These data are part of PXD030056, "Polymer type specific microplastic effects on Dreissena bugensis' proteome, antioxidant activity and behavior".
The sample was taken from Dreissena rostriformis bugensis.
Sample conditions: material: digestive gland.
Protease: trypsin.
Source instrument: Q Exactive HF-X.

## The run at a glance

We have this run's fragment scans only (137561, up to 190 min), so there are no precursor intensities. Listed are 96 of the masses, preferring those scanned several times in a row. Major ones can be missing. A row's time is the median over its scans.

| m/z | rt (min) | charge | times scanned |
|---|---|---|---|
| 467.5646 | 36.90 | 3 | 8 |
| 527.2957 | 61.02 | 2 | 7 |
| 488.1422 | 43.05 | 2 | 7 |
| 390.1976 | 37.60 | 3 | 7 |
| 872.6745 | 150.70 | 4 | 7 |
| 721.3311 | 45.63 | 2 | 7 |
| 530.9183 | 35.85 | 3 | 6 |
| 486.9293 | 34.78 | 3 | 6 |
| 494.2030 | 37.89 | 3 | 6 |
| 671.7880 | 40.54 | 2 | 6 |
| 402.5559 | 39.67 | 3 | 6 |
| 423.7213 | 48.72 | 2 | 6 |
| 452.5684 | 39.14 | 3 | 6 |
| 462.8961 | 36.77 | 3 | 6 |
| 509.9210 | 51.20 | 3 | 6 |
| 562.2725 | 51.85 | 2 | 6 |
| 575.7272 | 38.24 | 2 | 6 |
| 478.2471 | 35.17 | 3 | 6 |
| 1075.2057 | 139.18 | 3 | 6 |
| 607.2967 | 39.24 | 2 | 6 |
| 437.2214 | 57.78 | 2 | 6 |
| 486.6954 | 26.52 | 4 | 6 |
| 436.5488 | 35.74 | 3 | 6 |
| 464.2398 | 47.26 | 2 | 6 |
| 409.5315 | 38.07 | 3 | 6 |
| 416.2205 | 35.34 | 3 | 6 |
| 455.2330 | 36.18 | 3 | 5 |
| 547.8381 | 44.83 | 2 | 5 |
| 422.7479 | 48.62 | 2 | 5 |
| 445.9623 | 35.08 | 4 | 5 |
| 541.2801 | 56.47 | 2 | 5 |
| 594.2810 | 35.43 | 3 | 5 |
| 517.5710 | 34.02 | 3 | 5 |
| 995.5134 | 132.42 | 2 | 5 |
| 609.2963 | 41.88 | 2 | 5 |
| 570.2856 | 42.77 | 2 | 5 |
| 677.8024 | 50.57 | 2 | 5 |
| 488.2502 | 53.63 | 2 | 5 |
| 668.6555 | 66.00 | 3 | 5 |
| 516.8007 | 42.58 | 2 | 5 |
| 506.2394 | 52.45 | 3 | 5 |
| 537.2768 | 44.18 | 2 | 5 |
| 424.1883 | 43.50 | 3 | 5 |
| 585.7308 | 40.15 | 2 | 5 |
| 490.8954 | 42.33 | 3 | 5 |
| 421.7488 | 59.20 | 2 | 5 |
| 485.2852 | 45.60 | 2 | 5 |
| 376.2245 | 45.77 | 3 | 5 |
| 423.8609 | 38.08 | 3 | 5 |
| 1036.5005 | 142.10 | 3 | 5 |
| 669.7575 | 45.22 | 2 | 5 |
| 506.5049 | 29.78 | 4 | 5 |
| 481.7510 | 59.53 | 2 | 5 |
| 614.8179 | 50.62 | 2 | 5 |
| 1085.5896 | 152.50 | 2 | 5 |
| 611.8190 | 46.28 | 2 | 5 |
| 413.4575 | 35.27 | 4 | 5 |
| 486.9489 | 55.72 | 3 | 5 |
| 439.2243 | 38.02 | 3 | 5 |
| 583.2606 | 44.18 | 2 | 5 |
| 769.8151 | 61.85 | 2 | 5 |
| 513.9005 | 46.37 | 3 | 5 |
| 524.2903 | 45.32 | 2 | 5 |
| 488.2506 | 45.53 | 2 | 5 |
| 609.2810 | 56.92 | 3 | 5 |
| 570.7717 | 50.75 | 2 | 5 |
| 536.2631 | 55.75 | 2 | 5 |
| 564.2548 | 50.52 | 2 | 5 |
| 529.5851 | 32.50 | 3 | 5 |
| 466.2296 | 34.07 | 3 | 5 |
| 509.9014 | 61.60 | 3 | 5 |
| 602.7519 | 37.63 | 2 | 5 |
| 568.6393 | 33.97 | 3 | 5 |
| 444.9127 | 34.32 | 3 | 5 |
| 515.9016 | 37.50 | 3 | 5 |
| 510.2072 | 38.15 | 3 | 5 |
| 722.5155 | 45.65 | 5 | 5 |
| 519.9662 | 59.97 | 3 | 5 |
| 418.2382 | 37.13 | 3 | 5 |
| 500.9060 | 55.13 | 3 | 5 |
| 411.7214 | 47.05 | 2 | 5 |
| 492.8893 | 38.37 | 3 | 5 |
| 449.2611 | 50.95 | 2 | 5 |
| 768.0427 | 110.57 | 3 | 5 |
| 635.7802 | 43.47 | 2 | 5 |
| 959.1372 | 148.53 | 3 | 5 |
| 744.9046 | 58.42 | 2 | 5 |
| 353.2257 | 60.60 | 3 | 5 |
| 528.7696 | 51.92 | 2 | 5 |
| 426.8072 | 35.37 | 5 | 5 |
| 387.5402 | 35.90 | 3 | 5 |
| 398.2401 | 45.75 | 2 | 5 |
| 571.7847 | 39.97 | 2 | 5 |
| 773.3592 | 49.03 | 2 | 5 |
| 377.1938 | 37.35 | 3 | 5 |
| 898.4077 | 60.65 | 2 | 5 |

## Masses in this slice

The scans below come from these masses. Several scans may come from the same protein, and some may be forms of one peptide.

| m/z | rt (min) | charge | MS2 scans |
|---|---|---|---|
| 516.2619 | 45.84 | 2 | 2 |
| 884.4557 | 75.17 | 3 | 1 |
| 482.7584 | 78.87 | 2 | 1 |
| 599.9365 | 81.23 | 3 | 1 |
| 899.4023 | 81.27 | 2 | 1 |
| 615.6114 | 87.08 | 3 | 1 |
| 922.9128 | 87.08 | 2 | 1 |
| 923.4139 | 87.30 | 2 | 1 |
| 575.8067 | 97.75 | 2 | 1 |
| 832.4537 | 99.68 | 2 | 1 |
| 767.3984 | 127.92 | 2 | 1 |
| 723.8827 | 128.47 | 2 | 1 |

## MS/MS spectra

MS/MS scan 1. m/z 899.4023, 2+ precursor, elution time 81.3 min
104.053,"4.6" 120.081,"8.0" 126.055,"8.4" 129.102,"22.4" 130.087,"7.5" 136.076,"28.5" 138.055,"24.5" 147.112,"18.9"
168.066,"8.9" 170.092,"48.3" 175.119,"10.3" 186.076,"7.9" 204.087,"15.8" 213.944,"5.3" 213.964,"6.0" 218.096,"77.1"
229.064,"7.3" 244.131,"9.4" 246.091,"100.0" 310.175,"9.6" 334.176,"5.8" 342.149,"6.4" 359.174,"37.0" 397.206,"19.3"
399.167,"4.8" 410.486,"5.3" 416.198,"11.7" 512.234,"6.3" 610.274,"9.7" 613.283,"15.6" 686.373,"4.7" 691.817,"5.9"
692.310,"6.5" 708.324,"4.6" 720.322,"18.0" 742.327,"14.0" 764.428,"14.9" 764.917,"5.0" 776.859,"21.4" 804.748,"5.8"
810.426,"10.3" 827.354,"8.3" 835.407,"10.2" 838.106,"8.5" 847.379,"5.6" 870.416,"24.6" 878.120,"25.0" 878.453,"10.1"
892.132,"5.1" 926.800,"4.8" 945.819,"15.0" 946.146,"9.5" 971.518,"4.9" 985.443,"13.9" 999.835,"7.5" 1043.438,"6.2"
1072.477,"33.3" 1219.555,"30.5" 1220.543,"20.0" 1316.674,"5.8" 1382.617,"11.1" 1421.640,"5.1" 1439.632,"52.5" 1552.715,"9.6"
Assignment: NMIGYFSDKETDSYK
Probability: 0.99
Source protein: Thioredoxin domain-containing protein (DPMN_189484, A0A9D4DTL9, Dreissena polymorpha)
Explained peaks: 104.05 Imm-M, 120.08 Imm-F, 129.10 y1-H2O, 130.09 y1-NH3, 136.08 Imm-Y, 147.11 y1, 218.10 a2, 229.06 b2-NH3, 244.13 int(DK), 246.09 b2, 310.18 y2, 334.18 int(IGY), 342.15 b3-NH3, 359.17 b3, 397.21 y3, 399.17 b4-NH3, 416.20 b4, 512.23 y4, 610.27 y10++, 613.28 y5, 691.82 y11++, 708.32 b6-H2O, 720.32 y12++, 742.33 y6, 776.86 y13++, 870.42 y7, 985.44 y8, 1072.48 y9, 1219.56 y10, 1382.62 y11, 1421.64 y12-H2O, 1439.63 y12, 1552.72 y13

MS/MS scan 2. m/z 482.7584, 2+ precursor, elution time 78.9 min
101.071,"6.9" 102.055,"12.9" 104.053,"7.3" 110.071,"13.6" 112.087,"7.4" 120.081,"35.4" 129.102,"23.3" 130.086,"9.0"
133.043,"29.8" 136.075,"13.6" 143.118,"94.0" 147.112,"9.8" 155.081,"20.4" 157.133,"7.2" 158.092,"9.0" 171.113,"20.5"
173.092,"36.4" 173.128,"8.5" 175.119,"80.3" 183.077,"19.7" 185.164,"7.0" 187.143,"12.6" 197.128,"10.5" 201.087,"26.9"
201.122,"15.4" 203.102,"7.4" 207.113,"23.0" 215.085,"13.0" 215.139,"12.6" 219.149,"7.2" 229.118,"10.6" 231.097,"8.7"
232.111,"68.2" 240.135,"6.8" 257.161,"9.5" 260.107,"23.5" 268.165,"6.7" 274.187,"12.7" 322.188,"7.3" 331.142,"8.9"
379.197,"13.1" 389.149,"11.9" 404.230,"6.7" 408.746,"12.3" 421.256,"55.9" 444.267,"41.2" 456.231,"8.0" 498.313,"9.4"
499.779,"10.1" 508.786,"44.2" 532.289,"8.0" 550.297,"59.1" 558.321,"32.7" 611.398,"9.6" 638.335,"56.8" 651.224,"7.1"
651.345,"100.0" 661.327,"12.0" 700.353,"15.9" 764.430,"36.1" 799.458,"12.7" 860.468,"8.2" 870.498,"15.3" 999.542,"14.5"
Assignment: EALTEFVR
Probability: 0.99
Source protein: Thioredoxin domain-containing protein (DPMN_189484, A0A9D4DTL9, Dreissena polymorpha)
Explained peaks: 102.06 a1, 112.09 Imm-R-NH3, 120.08 Imm-F, 158.09 y1-NH3, 173.09 a2, 175.12 y1, 183.08 b2-H2O, 201.09 b2, 257.16 y2-NH3, 274.19 y2, 404.23 y3-NH3, 421.26 y3, 532.29 y4-H2O, 550.30 y4, 651.35 y5, 764.43 y6

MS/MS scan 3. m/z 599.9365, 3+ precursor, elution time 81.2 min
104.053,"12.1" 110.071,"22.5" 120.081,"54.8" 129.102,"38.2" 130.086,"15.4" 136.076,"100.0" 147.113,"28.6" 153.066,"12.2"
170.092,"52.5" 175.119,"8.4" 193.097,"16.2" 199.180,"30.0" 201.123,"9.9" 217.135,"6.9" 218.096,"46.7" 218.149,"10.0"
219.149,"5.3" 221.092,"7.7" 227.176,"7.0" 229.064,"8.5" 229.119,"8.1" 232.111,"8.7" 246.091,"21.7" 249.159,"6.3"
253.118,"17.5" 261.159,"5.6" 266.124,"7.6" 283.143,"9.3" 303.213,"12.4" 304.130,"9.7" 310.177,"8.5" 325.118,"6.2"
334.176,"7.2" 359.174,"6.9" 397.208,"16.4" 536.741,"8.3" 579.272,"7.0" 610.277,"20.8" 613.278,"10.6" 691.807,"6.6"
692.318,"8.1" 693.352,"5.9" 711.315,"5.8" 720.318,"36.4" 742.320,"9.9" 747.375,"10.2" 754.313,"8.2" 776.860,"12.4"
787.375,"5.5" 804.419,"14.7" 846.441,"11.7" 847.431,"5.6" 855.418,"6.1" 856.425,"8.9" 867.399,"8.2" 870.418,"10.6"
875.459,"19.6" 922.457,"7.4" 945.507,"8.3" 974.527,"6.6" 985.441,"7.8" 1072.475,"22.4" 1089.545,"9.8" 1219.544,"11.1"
The same neutral mass as scan 1, at another charge and at about the same time. Recurring here: that scan's y7, y8, y9, y10, y10++, y11++, y12++ and y13++.
Assignment: NMIGYFSDKETDSYK
Probability: 0.99
Source protein: Thioredoxin domain-containing protein (DPMN_189484, A0A9D4DTL9, Dreissena polymorpha)
Explained peaks: 104.05 Imm-M, 120.08 Imm-F, 129.10 y1-H2O, 130.09 y1-NH3, 136.08 Imm-Y, 147.11 y1, 193.10 int(GY-CO), 218.10 a2, 221.09 int(GY), 229.06 b2-NH3, 246.09 b2, 310.18 y2, 334.18 int(IGY), 359.17 b3, 397.21 y3, 536.74 y9++, 610.28 y10++, 613.28 y5, 691.81 y11++, 711.32 y12-H2O++, 720.32 y12++, 742.32 y6, 776.86 y13++, 870.42 y7, 985.44 y8, 1072.48 y9, 1219.54 y10

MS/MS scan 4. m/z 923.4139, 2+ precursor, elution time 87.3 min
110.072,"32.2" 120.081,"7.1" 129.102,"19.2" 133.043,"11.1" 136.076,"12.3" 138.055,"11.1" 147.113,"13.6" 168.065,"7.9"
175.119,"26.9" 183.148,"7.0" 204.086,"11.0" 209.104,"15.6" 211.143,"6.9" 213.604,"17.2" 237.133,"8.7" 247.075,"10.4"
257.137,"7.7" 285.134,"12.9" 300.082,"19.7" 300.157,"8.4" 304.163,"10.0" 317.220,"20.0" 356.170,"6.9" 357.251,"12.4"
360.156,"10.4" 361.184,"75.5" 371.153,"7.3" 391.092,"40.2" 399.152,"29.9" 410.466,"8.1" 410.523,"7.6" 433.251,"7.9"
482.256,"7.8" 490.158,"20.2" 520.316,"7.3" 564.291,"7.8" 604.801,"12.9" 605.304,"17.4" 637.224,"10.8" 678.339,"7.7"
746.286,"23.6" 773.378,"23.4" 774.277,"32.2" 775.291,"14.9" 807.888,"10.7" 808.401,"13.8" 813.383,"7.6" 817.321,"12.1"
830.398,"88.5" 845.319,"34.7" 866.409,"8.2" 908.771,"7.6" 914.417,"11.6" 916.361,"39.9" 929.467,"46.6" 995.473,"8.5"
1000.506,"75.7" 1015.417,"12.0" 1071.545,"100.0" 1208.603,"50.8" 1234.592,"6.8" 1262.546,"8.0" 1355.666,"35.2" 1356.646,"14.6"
Assignment: DDC[+57.0215]VFHAAVGPISDGER at M+1
Probability: 0.99
Source protein: Thioredoxin domain-containing protein (DPMN_189484, A0A9D4DTL9, Dreissena polymorpha)
Explained peaks: 110.07 Imm-H, 120.08 Imm-F, 133.04 Imm-C(cam), 175.12 y1, 183.15 int(PI-CO), 209.10 int(HA), 211.14 int(PI), 257.14 int(FH-CO), 285.13 int(FH), 304.16 y2, 356.17 int(FHA), 361.18 y3, 391.09 b3, 490.16 b4, 604.80 y12++, 605.30 y12++ isotope, 637.22 b5, 678.34 y13++, 773.38 y7, 774.28 b6, 807.89 y15++, 813.38 y8-NH3, 830.40 y8, 845.32 b7, 916.36 b8, 929.47 y9, 1000.51 y10, 1015.42 b9, 1071.55 y11, 1208.60 y12, 1355.67 y13

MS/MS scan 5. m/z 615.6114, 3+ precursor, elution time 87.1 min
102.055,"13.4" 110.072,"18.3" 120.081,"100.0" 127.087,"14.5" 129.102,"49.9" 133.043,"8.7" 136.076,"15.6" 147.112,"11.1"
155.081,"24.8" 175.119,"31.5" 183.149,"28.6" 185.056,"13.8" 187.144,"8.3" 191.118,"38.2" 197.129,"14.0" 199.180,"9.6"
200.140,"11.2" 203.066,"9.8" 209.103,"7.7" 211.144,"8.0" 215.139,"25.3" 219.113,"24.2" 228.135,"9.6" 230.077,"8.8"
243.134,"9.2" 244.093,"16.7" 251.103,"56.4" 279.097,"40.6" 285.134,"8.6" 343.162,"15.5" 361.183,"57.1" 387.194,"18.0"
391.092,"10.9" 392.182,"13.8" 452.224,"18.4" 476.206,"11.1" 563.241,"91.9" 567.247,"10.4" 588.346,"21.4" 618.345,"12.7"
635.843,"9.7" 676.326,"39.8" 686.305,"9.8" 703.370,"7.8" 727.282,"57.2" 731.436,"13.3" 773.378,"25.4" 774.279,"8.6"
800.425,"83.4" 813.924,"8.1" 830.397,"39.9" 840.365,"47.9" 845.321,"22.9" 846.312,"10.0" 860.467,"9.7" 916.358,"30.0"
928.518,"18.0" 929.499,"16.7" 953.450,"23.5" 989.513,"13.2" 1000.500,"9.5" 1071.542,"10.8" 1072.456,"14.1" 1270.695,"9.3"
Assignment: DDC[+57.0215]VFHAAVGPISDGER
Probability: 0.99
Source protein: Thioredoxin domain-containing protein (DPMN_189484, A0A9D4DTL9, Dreissena polymorpha)
Explained peaks: 102.06 Imm-E, 110.07 Imm-H, 120.08 Imm-F, 133.04 Imm-C(cam), 175.12 y1, 203.07 a2, 228.14 int(AVG), 361.18 y3, 387.19 y7++, 391.09 b3, 476.21 y4, 563.24 y5, 676.33 y6, 773.38 y7, 774.28 b6, 830.40 y8, 845.32 b7, 916.36 b8, 1000.50 y10, 1071.54 y11, 1072.46 b10

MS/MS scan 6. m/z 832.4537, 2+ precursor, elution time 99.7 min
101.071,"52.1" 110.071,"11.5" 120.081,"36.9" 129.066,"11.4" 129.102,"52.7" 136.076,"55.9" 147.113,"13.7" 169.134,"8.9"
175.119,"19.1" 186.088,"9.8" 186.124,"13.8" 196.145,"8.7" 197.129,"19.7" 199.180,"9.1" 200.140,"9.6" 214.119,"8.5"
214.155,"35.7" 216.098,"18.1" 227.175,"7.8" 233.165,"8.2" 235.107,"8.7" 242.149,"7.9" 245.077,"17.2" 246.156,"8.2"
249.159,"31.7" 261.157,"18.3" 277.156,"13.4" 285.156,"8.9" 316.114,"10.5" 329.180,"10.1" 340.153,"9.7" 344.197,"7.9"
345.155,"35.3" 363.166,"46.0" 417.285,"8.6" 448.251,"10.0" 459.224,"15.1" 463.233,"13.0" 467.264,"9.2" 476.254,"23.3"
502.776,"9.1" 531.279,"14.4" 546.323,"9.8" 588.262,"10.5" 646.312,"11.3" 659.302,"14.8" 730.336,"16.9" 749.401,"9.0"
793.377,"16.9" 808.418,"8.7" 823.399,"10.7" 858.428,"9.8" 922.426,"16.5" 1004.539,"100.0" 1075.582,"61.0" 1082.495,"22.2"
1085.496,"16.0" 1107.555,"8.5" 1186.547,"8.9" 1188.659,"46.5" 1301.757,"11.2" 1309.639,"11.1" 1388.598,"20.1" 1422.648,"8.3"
Assignment: FSQILAPVFDEAAKK
Probability: 0.99
Source protein: Thioredoxin domain-containing protein (DPMN_189484, A0A9D4DTL9, Dreissena polymorpha)
Explained peaks: 101.07 Imm-Q, 120.08 Imm-F, 129.10 y1-H2O, 147.11 y1, 235.11 b2, 316.11 int(DEA), 329.18 int(SQI), 344.20 int(PVF), 345.16 b3-H2O, 363.17 b3, 417.29 y4, 459.22 b4-NH3, 476.25 b4, 502.78 y9++, 546.32 y5, 588.26 int(PVFDE), 659.30 int(PVFDEA), 808.42 y7, 1004.54 y9, 1075.58 y10, 1188.66 y11, 1301.76 y12

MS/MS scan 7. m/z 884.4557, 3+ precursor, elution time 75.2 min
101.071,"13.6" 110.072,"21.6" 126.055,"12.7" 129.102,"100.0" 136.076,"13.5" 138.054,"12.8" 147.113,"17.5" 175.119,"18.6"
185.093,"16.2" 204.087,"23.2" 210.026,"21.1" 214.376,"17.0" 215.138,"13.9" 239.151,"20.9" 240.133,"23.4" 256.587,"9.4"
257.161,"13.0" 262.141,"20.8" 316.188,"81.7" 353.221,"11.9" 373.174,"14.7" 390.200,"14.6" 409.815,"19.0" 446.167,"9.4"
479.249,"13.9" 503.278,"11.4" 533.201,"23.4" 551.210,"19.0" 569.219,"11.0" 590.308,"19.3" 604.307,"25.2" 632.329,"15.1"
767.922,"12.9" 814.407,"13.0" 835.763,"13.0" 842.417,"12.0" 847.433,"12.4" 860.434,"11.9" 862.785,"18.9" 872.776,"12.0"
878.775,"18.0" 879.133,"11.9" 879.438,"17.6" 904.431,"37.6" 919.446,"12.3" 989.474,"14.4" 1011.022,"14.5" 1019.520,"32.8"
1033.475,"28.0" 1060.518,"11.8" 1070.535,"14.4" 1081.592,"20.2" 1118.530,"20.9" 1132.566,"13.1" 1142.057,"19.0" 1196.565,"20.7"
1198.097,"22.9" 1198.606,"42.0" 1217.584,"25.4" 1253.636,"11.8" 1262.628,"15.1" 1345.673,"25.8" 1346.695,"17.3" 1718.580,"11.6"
Assignment: KQLEDTVQQHGK[+14.0157]LE[+14.0157]ELDELQDK
Probability: 0.45
Other possibilities: KQLE[+14.0157]D[+14.0157]TVQQHGKLEELDELQDK - 0.20; KQLED[+14.0157]TVQQHGK[+14.0157]LEELDELQDK - 0.05; KQLEDTVQQHGKLE[+14.0157]E[+14.0157]LDELQDK - 0.05
Source protein: Thioredoxin domain-containing protein (DPMN_189484, A0A9D4DTL9, Dreissena polymorpha), if the peptide is right
Explained peaks for the leading candidate: 101.07 Imm-Q, 110.07 Imm-H, 129.10 y1-H2O, 147.11 y1, 239.15 b2-H2O, 240.13 b2-NH3, 257.16 b2, 262.14 y2, 353.22 b3-NH3, 373.17 y3-NH3, 390.20 y3, 503.28 y4, 604.31 b10++, 632.33 y5, 842.42 y7-H2O, 860.43 y7, 878.78 p-NH3+++, 989.47 y8, 1011.02 y17-NH3++, 1019.52 y17++, 1070.54 b9, 1132.57 y19-H2O++, 1198.10 y20++, 1198.61 y20++ isotope, 1253.64 y21-NH3++

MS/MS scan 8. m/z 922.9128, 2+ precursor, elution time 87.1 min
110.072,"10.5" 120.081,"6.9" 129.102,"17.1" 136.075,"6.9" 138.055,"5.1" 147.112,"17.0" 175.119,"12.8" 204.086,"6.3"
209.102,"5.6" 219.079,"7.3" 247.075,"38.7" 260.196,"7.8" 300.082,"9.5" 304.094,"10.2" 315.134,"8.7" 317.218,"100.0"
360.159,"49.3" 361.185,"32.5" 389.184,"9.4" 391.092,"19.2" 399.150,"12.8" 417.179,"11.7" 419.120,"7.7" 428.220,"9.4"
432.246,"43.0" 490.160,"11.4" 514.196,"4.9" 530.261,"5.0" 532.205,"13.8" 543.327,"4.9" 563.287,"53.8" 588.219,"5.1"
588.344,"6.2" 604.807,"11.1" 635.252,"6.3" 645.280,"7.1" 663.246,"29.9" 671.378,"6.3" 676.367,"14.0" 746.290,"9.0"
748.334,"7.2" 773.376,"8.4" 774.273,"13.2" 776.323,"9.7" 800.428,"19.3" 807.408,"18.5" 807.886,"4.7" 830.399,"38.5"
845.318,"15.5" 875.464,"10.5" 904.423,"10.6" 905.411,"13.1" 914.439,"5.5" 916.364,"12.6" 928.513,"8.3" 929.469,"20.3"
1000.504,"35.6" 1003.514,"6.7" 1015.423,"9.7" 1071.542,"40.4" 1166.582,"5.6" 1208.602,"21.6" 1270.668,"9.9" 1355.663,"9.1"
The same neutral mass as scan 5, at another charge and at about the same time. Recurring here: that scan's b7, b8, y1, y3, y7, y8, y10 and y11.
Assignment: DDC[+57.0215]VFHAAVGPISDGER
Probability: 0.99
Source protein: Thioredoxin domain-containing protein (DPMN_189484, A0A9D4DTL9, Dreissena polymorpha)
Explained peaks: 110.07 Imm-H, 120.08 Imm-F, 175.12 y1, 361.19 y3, 391.09 b3, 490.16 b4, 604.81 y12++, 773.38 y7, 807.89 y15++, 830.40 y8, 845.32 b7, 916.36 b8, 929.47 y9, 1000.50 y10, 1015.42 b9, 1071.54 y11, 1208.60 y12, 1355.66 y13
Likely also present: FAENINDIKPDLVNSR [z=2] - 588.34 y5, 800.43 y7, 928.51 y8, 1270.67 y11

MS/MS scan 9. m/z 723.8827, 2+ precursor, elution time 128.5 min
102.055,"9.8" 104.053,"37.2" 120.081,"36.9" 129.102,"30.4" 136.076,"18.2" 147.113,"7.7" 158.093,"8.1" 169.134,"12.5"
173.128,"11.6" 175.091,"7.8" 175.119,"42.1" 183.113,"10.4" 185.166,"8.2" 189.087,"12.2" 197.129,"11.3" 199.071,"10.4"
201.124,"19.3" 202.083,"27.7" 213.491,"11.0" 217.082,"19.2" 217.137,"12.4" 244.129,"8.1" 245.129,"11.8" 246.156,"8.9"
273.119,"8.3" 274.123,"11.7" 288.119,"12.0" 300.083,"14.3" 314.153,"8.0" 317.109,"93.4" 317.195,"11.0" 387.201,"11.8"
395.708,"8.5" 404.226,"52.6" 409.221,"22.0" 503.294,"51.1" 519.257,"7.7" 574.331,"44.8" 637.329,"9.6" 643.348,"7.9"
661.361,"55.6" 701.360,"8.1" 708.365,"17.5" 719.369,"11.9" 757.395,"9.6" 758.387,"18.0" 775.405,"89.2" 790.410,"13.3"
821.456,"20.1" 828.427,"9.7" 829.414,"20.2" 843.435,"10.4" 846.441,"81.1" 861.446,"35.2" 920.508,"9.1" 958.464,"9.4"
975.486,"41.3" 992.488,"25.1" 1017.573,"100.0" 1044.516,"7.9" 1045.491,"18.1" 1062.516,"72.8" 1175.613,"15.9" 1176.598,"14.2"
Assignment: SNDLPVLAIDSFR
Probability: 0.99
Source protein: Thioredoxin domain-containing protein (DPMN_189484, A0A9D4DTL9, Dreissena polymorpha)
Explained peaks: 120.08 Imm-F, 158.09 y1-NH3, 175.12 y1, 202.08 b2, 300.08 b3-NH3, 317.11 b3, 409.22 y3, 637.33 y5, 708.37 y6, 821.46 y7, 920.51 y8, 1017.57 y9

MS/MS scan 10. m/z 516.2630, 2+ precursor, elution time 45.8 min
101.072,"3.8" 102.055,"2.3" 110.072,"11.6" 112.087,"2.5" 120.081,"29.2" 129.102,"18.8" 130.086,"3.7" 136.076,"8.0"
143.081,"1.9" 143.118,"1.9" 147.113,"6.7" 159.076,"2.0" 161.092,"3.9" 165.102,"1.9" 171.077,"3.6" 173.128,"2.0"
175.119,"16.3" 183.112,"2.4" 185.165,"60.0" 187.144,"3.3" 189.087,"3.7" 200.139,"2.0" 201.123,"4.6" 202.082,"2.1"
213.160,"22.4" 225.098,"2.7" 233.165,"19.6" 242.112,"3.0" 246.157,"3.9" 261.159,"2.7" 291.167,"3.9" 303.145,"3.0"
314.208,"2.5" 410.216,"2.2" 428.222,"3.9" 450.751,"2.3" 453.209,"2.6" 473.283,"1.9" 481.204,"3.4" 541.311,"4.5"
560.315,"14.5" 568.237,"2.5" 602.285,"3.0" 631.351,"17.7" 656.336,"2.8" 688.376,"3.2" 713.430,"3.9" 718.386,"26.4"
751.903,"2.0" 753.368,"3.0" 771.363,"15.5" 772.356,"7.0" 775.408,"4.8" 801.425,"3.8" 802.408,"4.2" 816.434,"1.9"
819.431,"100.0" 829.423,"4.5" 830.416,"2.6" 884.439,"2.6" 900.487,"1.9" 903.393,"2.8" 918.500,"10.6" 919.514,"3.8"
Assignment: FIDDLHSGK
Probability: 0.98
Source protein: Thioredoxin domain-containing protein (DPMN_189484, A0A9D4DTL9, Dreissena polymorpha)
Explained peaks: 110.07 Imm-H, 120.08 Imm-F, 129.10 y1-H2O, 130.09 y1-NH3, 147.11 y1, 233.17 a2, 261.16 b2, 291.17 y3, 410.22 y4-H2O, 428.22 y4, 453.21 int(DLHS), 481.20 int(DDLH), 541.31 y5, 656.34 y6, 771.36 y7, 884.44 y8

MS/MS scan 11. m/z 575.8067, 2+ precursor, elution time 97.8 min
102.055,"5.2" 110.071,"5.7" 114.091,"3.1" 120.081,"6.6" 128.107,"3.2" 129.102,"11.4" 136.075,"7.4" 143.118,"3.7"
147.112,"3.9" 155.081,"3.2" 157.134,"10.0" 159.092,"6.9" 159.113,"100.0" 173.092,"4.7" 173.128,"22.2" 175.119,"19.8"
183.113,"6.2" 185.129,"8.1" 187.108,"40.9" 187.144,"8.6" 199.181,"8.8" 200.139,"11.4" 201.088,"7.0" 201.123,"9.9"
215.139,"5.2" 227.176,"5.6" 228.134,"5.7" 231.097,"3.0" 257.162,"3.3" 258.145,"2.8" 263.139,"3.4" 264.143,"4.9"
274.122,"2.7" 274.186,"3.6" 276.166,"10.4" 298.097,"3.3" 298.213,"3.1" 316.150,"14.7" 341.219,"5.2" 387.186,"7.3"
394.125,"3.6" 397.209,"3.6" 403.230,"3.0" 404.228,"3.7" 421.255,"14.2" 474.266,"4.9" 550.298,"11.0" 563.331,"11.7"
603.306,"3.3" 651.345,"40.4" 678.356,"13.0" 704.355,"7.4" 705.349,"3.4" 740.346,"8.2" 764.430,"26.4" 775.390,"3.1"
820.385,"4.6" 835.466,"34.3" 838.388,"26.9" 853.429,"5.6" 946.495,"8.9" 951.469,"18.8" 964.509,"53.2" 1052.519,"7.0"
Against scan 2, the neutral mass is about 186.10 Da heavier. Shared peaks include scan 2's y1, y2, y3, y4, y5 and y6. Moved by the same mass: that scan's b2 to 387.19 (b4 here).
Assignment: SVEALTEFVR
Probability: 0.99
Source protein: Thioredoxin domain-containing protein (DPMN_189484, A0A9D4DTL9, Dreissena polymorpha)
Explained peaks: 102.06 Imm-E, 120.08 Imm-F, 157.13 int(AL-CO), 159.11 a2, 173.09 int(EA-CO), 175.12 y1, 185.13 int(AL), 187.11 b2, 187.14 int(LT-CO), 201.09 int(EA), 215.14 int(LT), 231.10 int(TE), 257.16 y2-NH3, 274.19 y2, 316.15 b3, 387.19 b4, 404.23 y3-NH3, 421.26 y3, 550.30 y4, 651.35 y5, 764.43 y6, 835.47 y7, 946.50 y8-H2O, 964.51 y8
Likely also present: VTLC[+57.0215]DFQIR [z=2] - 201.12 b2, 563.33 y4, 678.36 y5, 838.39 y6, 951.47 y7, 1052.52 y8

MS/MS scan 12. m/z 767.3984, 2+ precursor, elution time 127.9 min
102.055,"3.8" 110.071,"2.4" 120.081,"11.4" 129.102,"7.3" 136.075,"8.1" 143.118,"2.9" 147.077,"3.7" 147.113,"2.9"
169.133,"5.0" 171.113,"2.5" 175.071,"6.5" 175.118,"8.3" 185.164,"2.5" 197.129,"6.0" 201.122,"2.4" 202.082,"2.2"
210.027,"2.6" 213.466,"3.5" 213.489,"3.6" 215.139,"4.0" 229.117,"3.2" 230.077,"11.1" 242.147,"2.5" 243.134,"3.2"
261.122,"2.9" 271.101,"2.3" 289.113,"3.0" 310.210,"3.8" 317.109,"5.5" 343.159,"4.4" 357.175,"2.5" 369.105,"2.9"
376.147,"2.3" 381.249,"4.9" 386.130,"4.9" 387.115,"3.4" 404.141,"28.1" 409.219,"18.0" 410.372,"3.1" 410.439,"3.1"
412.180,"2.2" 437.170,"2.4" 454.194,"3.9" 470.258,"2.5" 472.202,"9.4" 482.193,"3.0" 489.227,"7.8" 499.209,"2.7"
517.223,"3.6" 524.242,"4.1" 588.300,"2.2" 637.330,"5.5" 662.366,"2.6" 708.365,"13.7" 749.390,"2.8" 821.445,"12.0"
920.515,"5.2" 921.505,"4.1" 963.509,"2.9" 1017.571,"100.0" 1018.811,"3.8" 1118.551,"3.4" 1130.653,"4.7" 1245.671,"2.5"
Compared with scan 9, this peptide measures about 87.03 Da heavier. Recurring here: that scan's y1, y3, y5, y6, y7, y8 and y9. Shifted by that mass: that scan's b2 to 289.11 (b3 here), b3 to 404.14 (b4 here).
Assignment: SSNDLPVLAIDSFR
Probability: 0.99
Source protein: Thioredoxin domain-containing protein (DPMN_189484, A0A9D4DTL9, Dreissena polymorpha)
Explained peaks: 120.08 Imm-F, 147.08 a2, 169.13 int(PV-CO), 175.07 b2, 175.12 y1, 197.13 int(PV), 201.12 int(DL-CO), 202.08 int(SN), 229.12 int(DL), 230.08 int(ND), 261.12 a3, 271.10 b3-H2O, 289.11 b3, 310.21 int(LPV), 317.11 int(SND), 343.16 int(NDL), 376.15 a4, 381.25 int(PVLA), 386.13 b4-H2O, 387.12 b4-NH3, 404.14 b4, 409.22 y3, 489.23 a5, 499.21 b5-H2O, 517.22 b5, 524.24 y4, 637.33 y5, 708.37 y6, 821.45 y7, 920.52 y8, 1017.57 y9, 1130.65 y10, 1245.67 y11

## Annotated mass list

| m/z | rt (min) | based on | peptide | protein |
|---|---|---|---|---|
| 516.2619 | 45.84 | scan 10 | FIDDLHSGK | Thioredoxin domain-containing protein (A0A9D4DTL9) |
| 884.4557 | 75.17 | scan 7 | KQLEDTVQQHGK[+14.0157]LE[+14.0157]ELDELQDK (only a guess) | Thioredoxin domain-containing protein (A0A9D4DTL9), if the peptide is right |
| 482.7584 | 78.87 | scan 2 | EALTEFVR | Thioredoxin domain-containing protein (A0A9D4DTL9) |
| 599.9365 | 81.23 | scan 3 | NMIGYFSDKETDSYK | Thioredoxin domain-containing protein (A0A9D4DTL9) |
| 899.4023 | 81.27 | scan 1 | NMIGYFSDKETDSYK | Thioredoxin domain-containing protein (A0A9D4DTL9) |
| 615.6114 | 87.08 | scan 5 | DDC[+57.0215]VFHAAVGPISDGER | Thioredoxin domain-containing protein (A0A9D4DTL9) |
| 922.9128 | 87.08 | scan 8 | DDC[+57.0215]VFHAAVGPISDGER | Thioredoxin domain-containing protein (A0A9D4DTL9) |
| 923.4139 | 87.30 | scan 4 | DDC[+57.0215]VFHAAVGPISDGER at M+1 | Thioredoxin domain-containing protein (A0A9D4DTL9) |
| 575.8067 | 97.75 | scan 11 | SVEALTEFVR | Thioredoxin domain-containing protein (A0A9D4DTL9) |
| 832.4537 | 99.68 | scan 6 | FSQILAPVFDEAAKK | Thioredoxin domain-containing protein (A0A9D4DTL9) |
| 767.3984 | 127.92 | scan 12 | SSNDLPVLAIDSFR | Thioredoxin domain-containing protein (A0A9D4DTL9) |
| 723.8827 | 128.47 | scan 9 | SNDLPVLAIDSFR | Thioredoxin domain-containing protein (A0A9D4DTL9) |

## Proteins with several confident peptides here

- Scans 1, 2, 3, 4, 5, 6, 8, 9, 10, 11 and 12: 8 peptides of Thioredoxin domain-containing protein (DPMN_189484, A0A9D4DTL9, Dreissena polymorpha). These scans cover residues 62-76, 130-139, 164-178, 189-205, 317-330 and 352-360 of its 520 residues. Scan 7 may belong here too.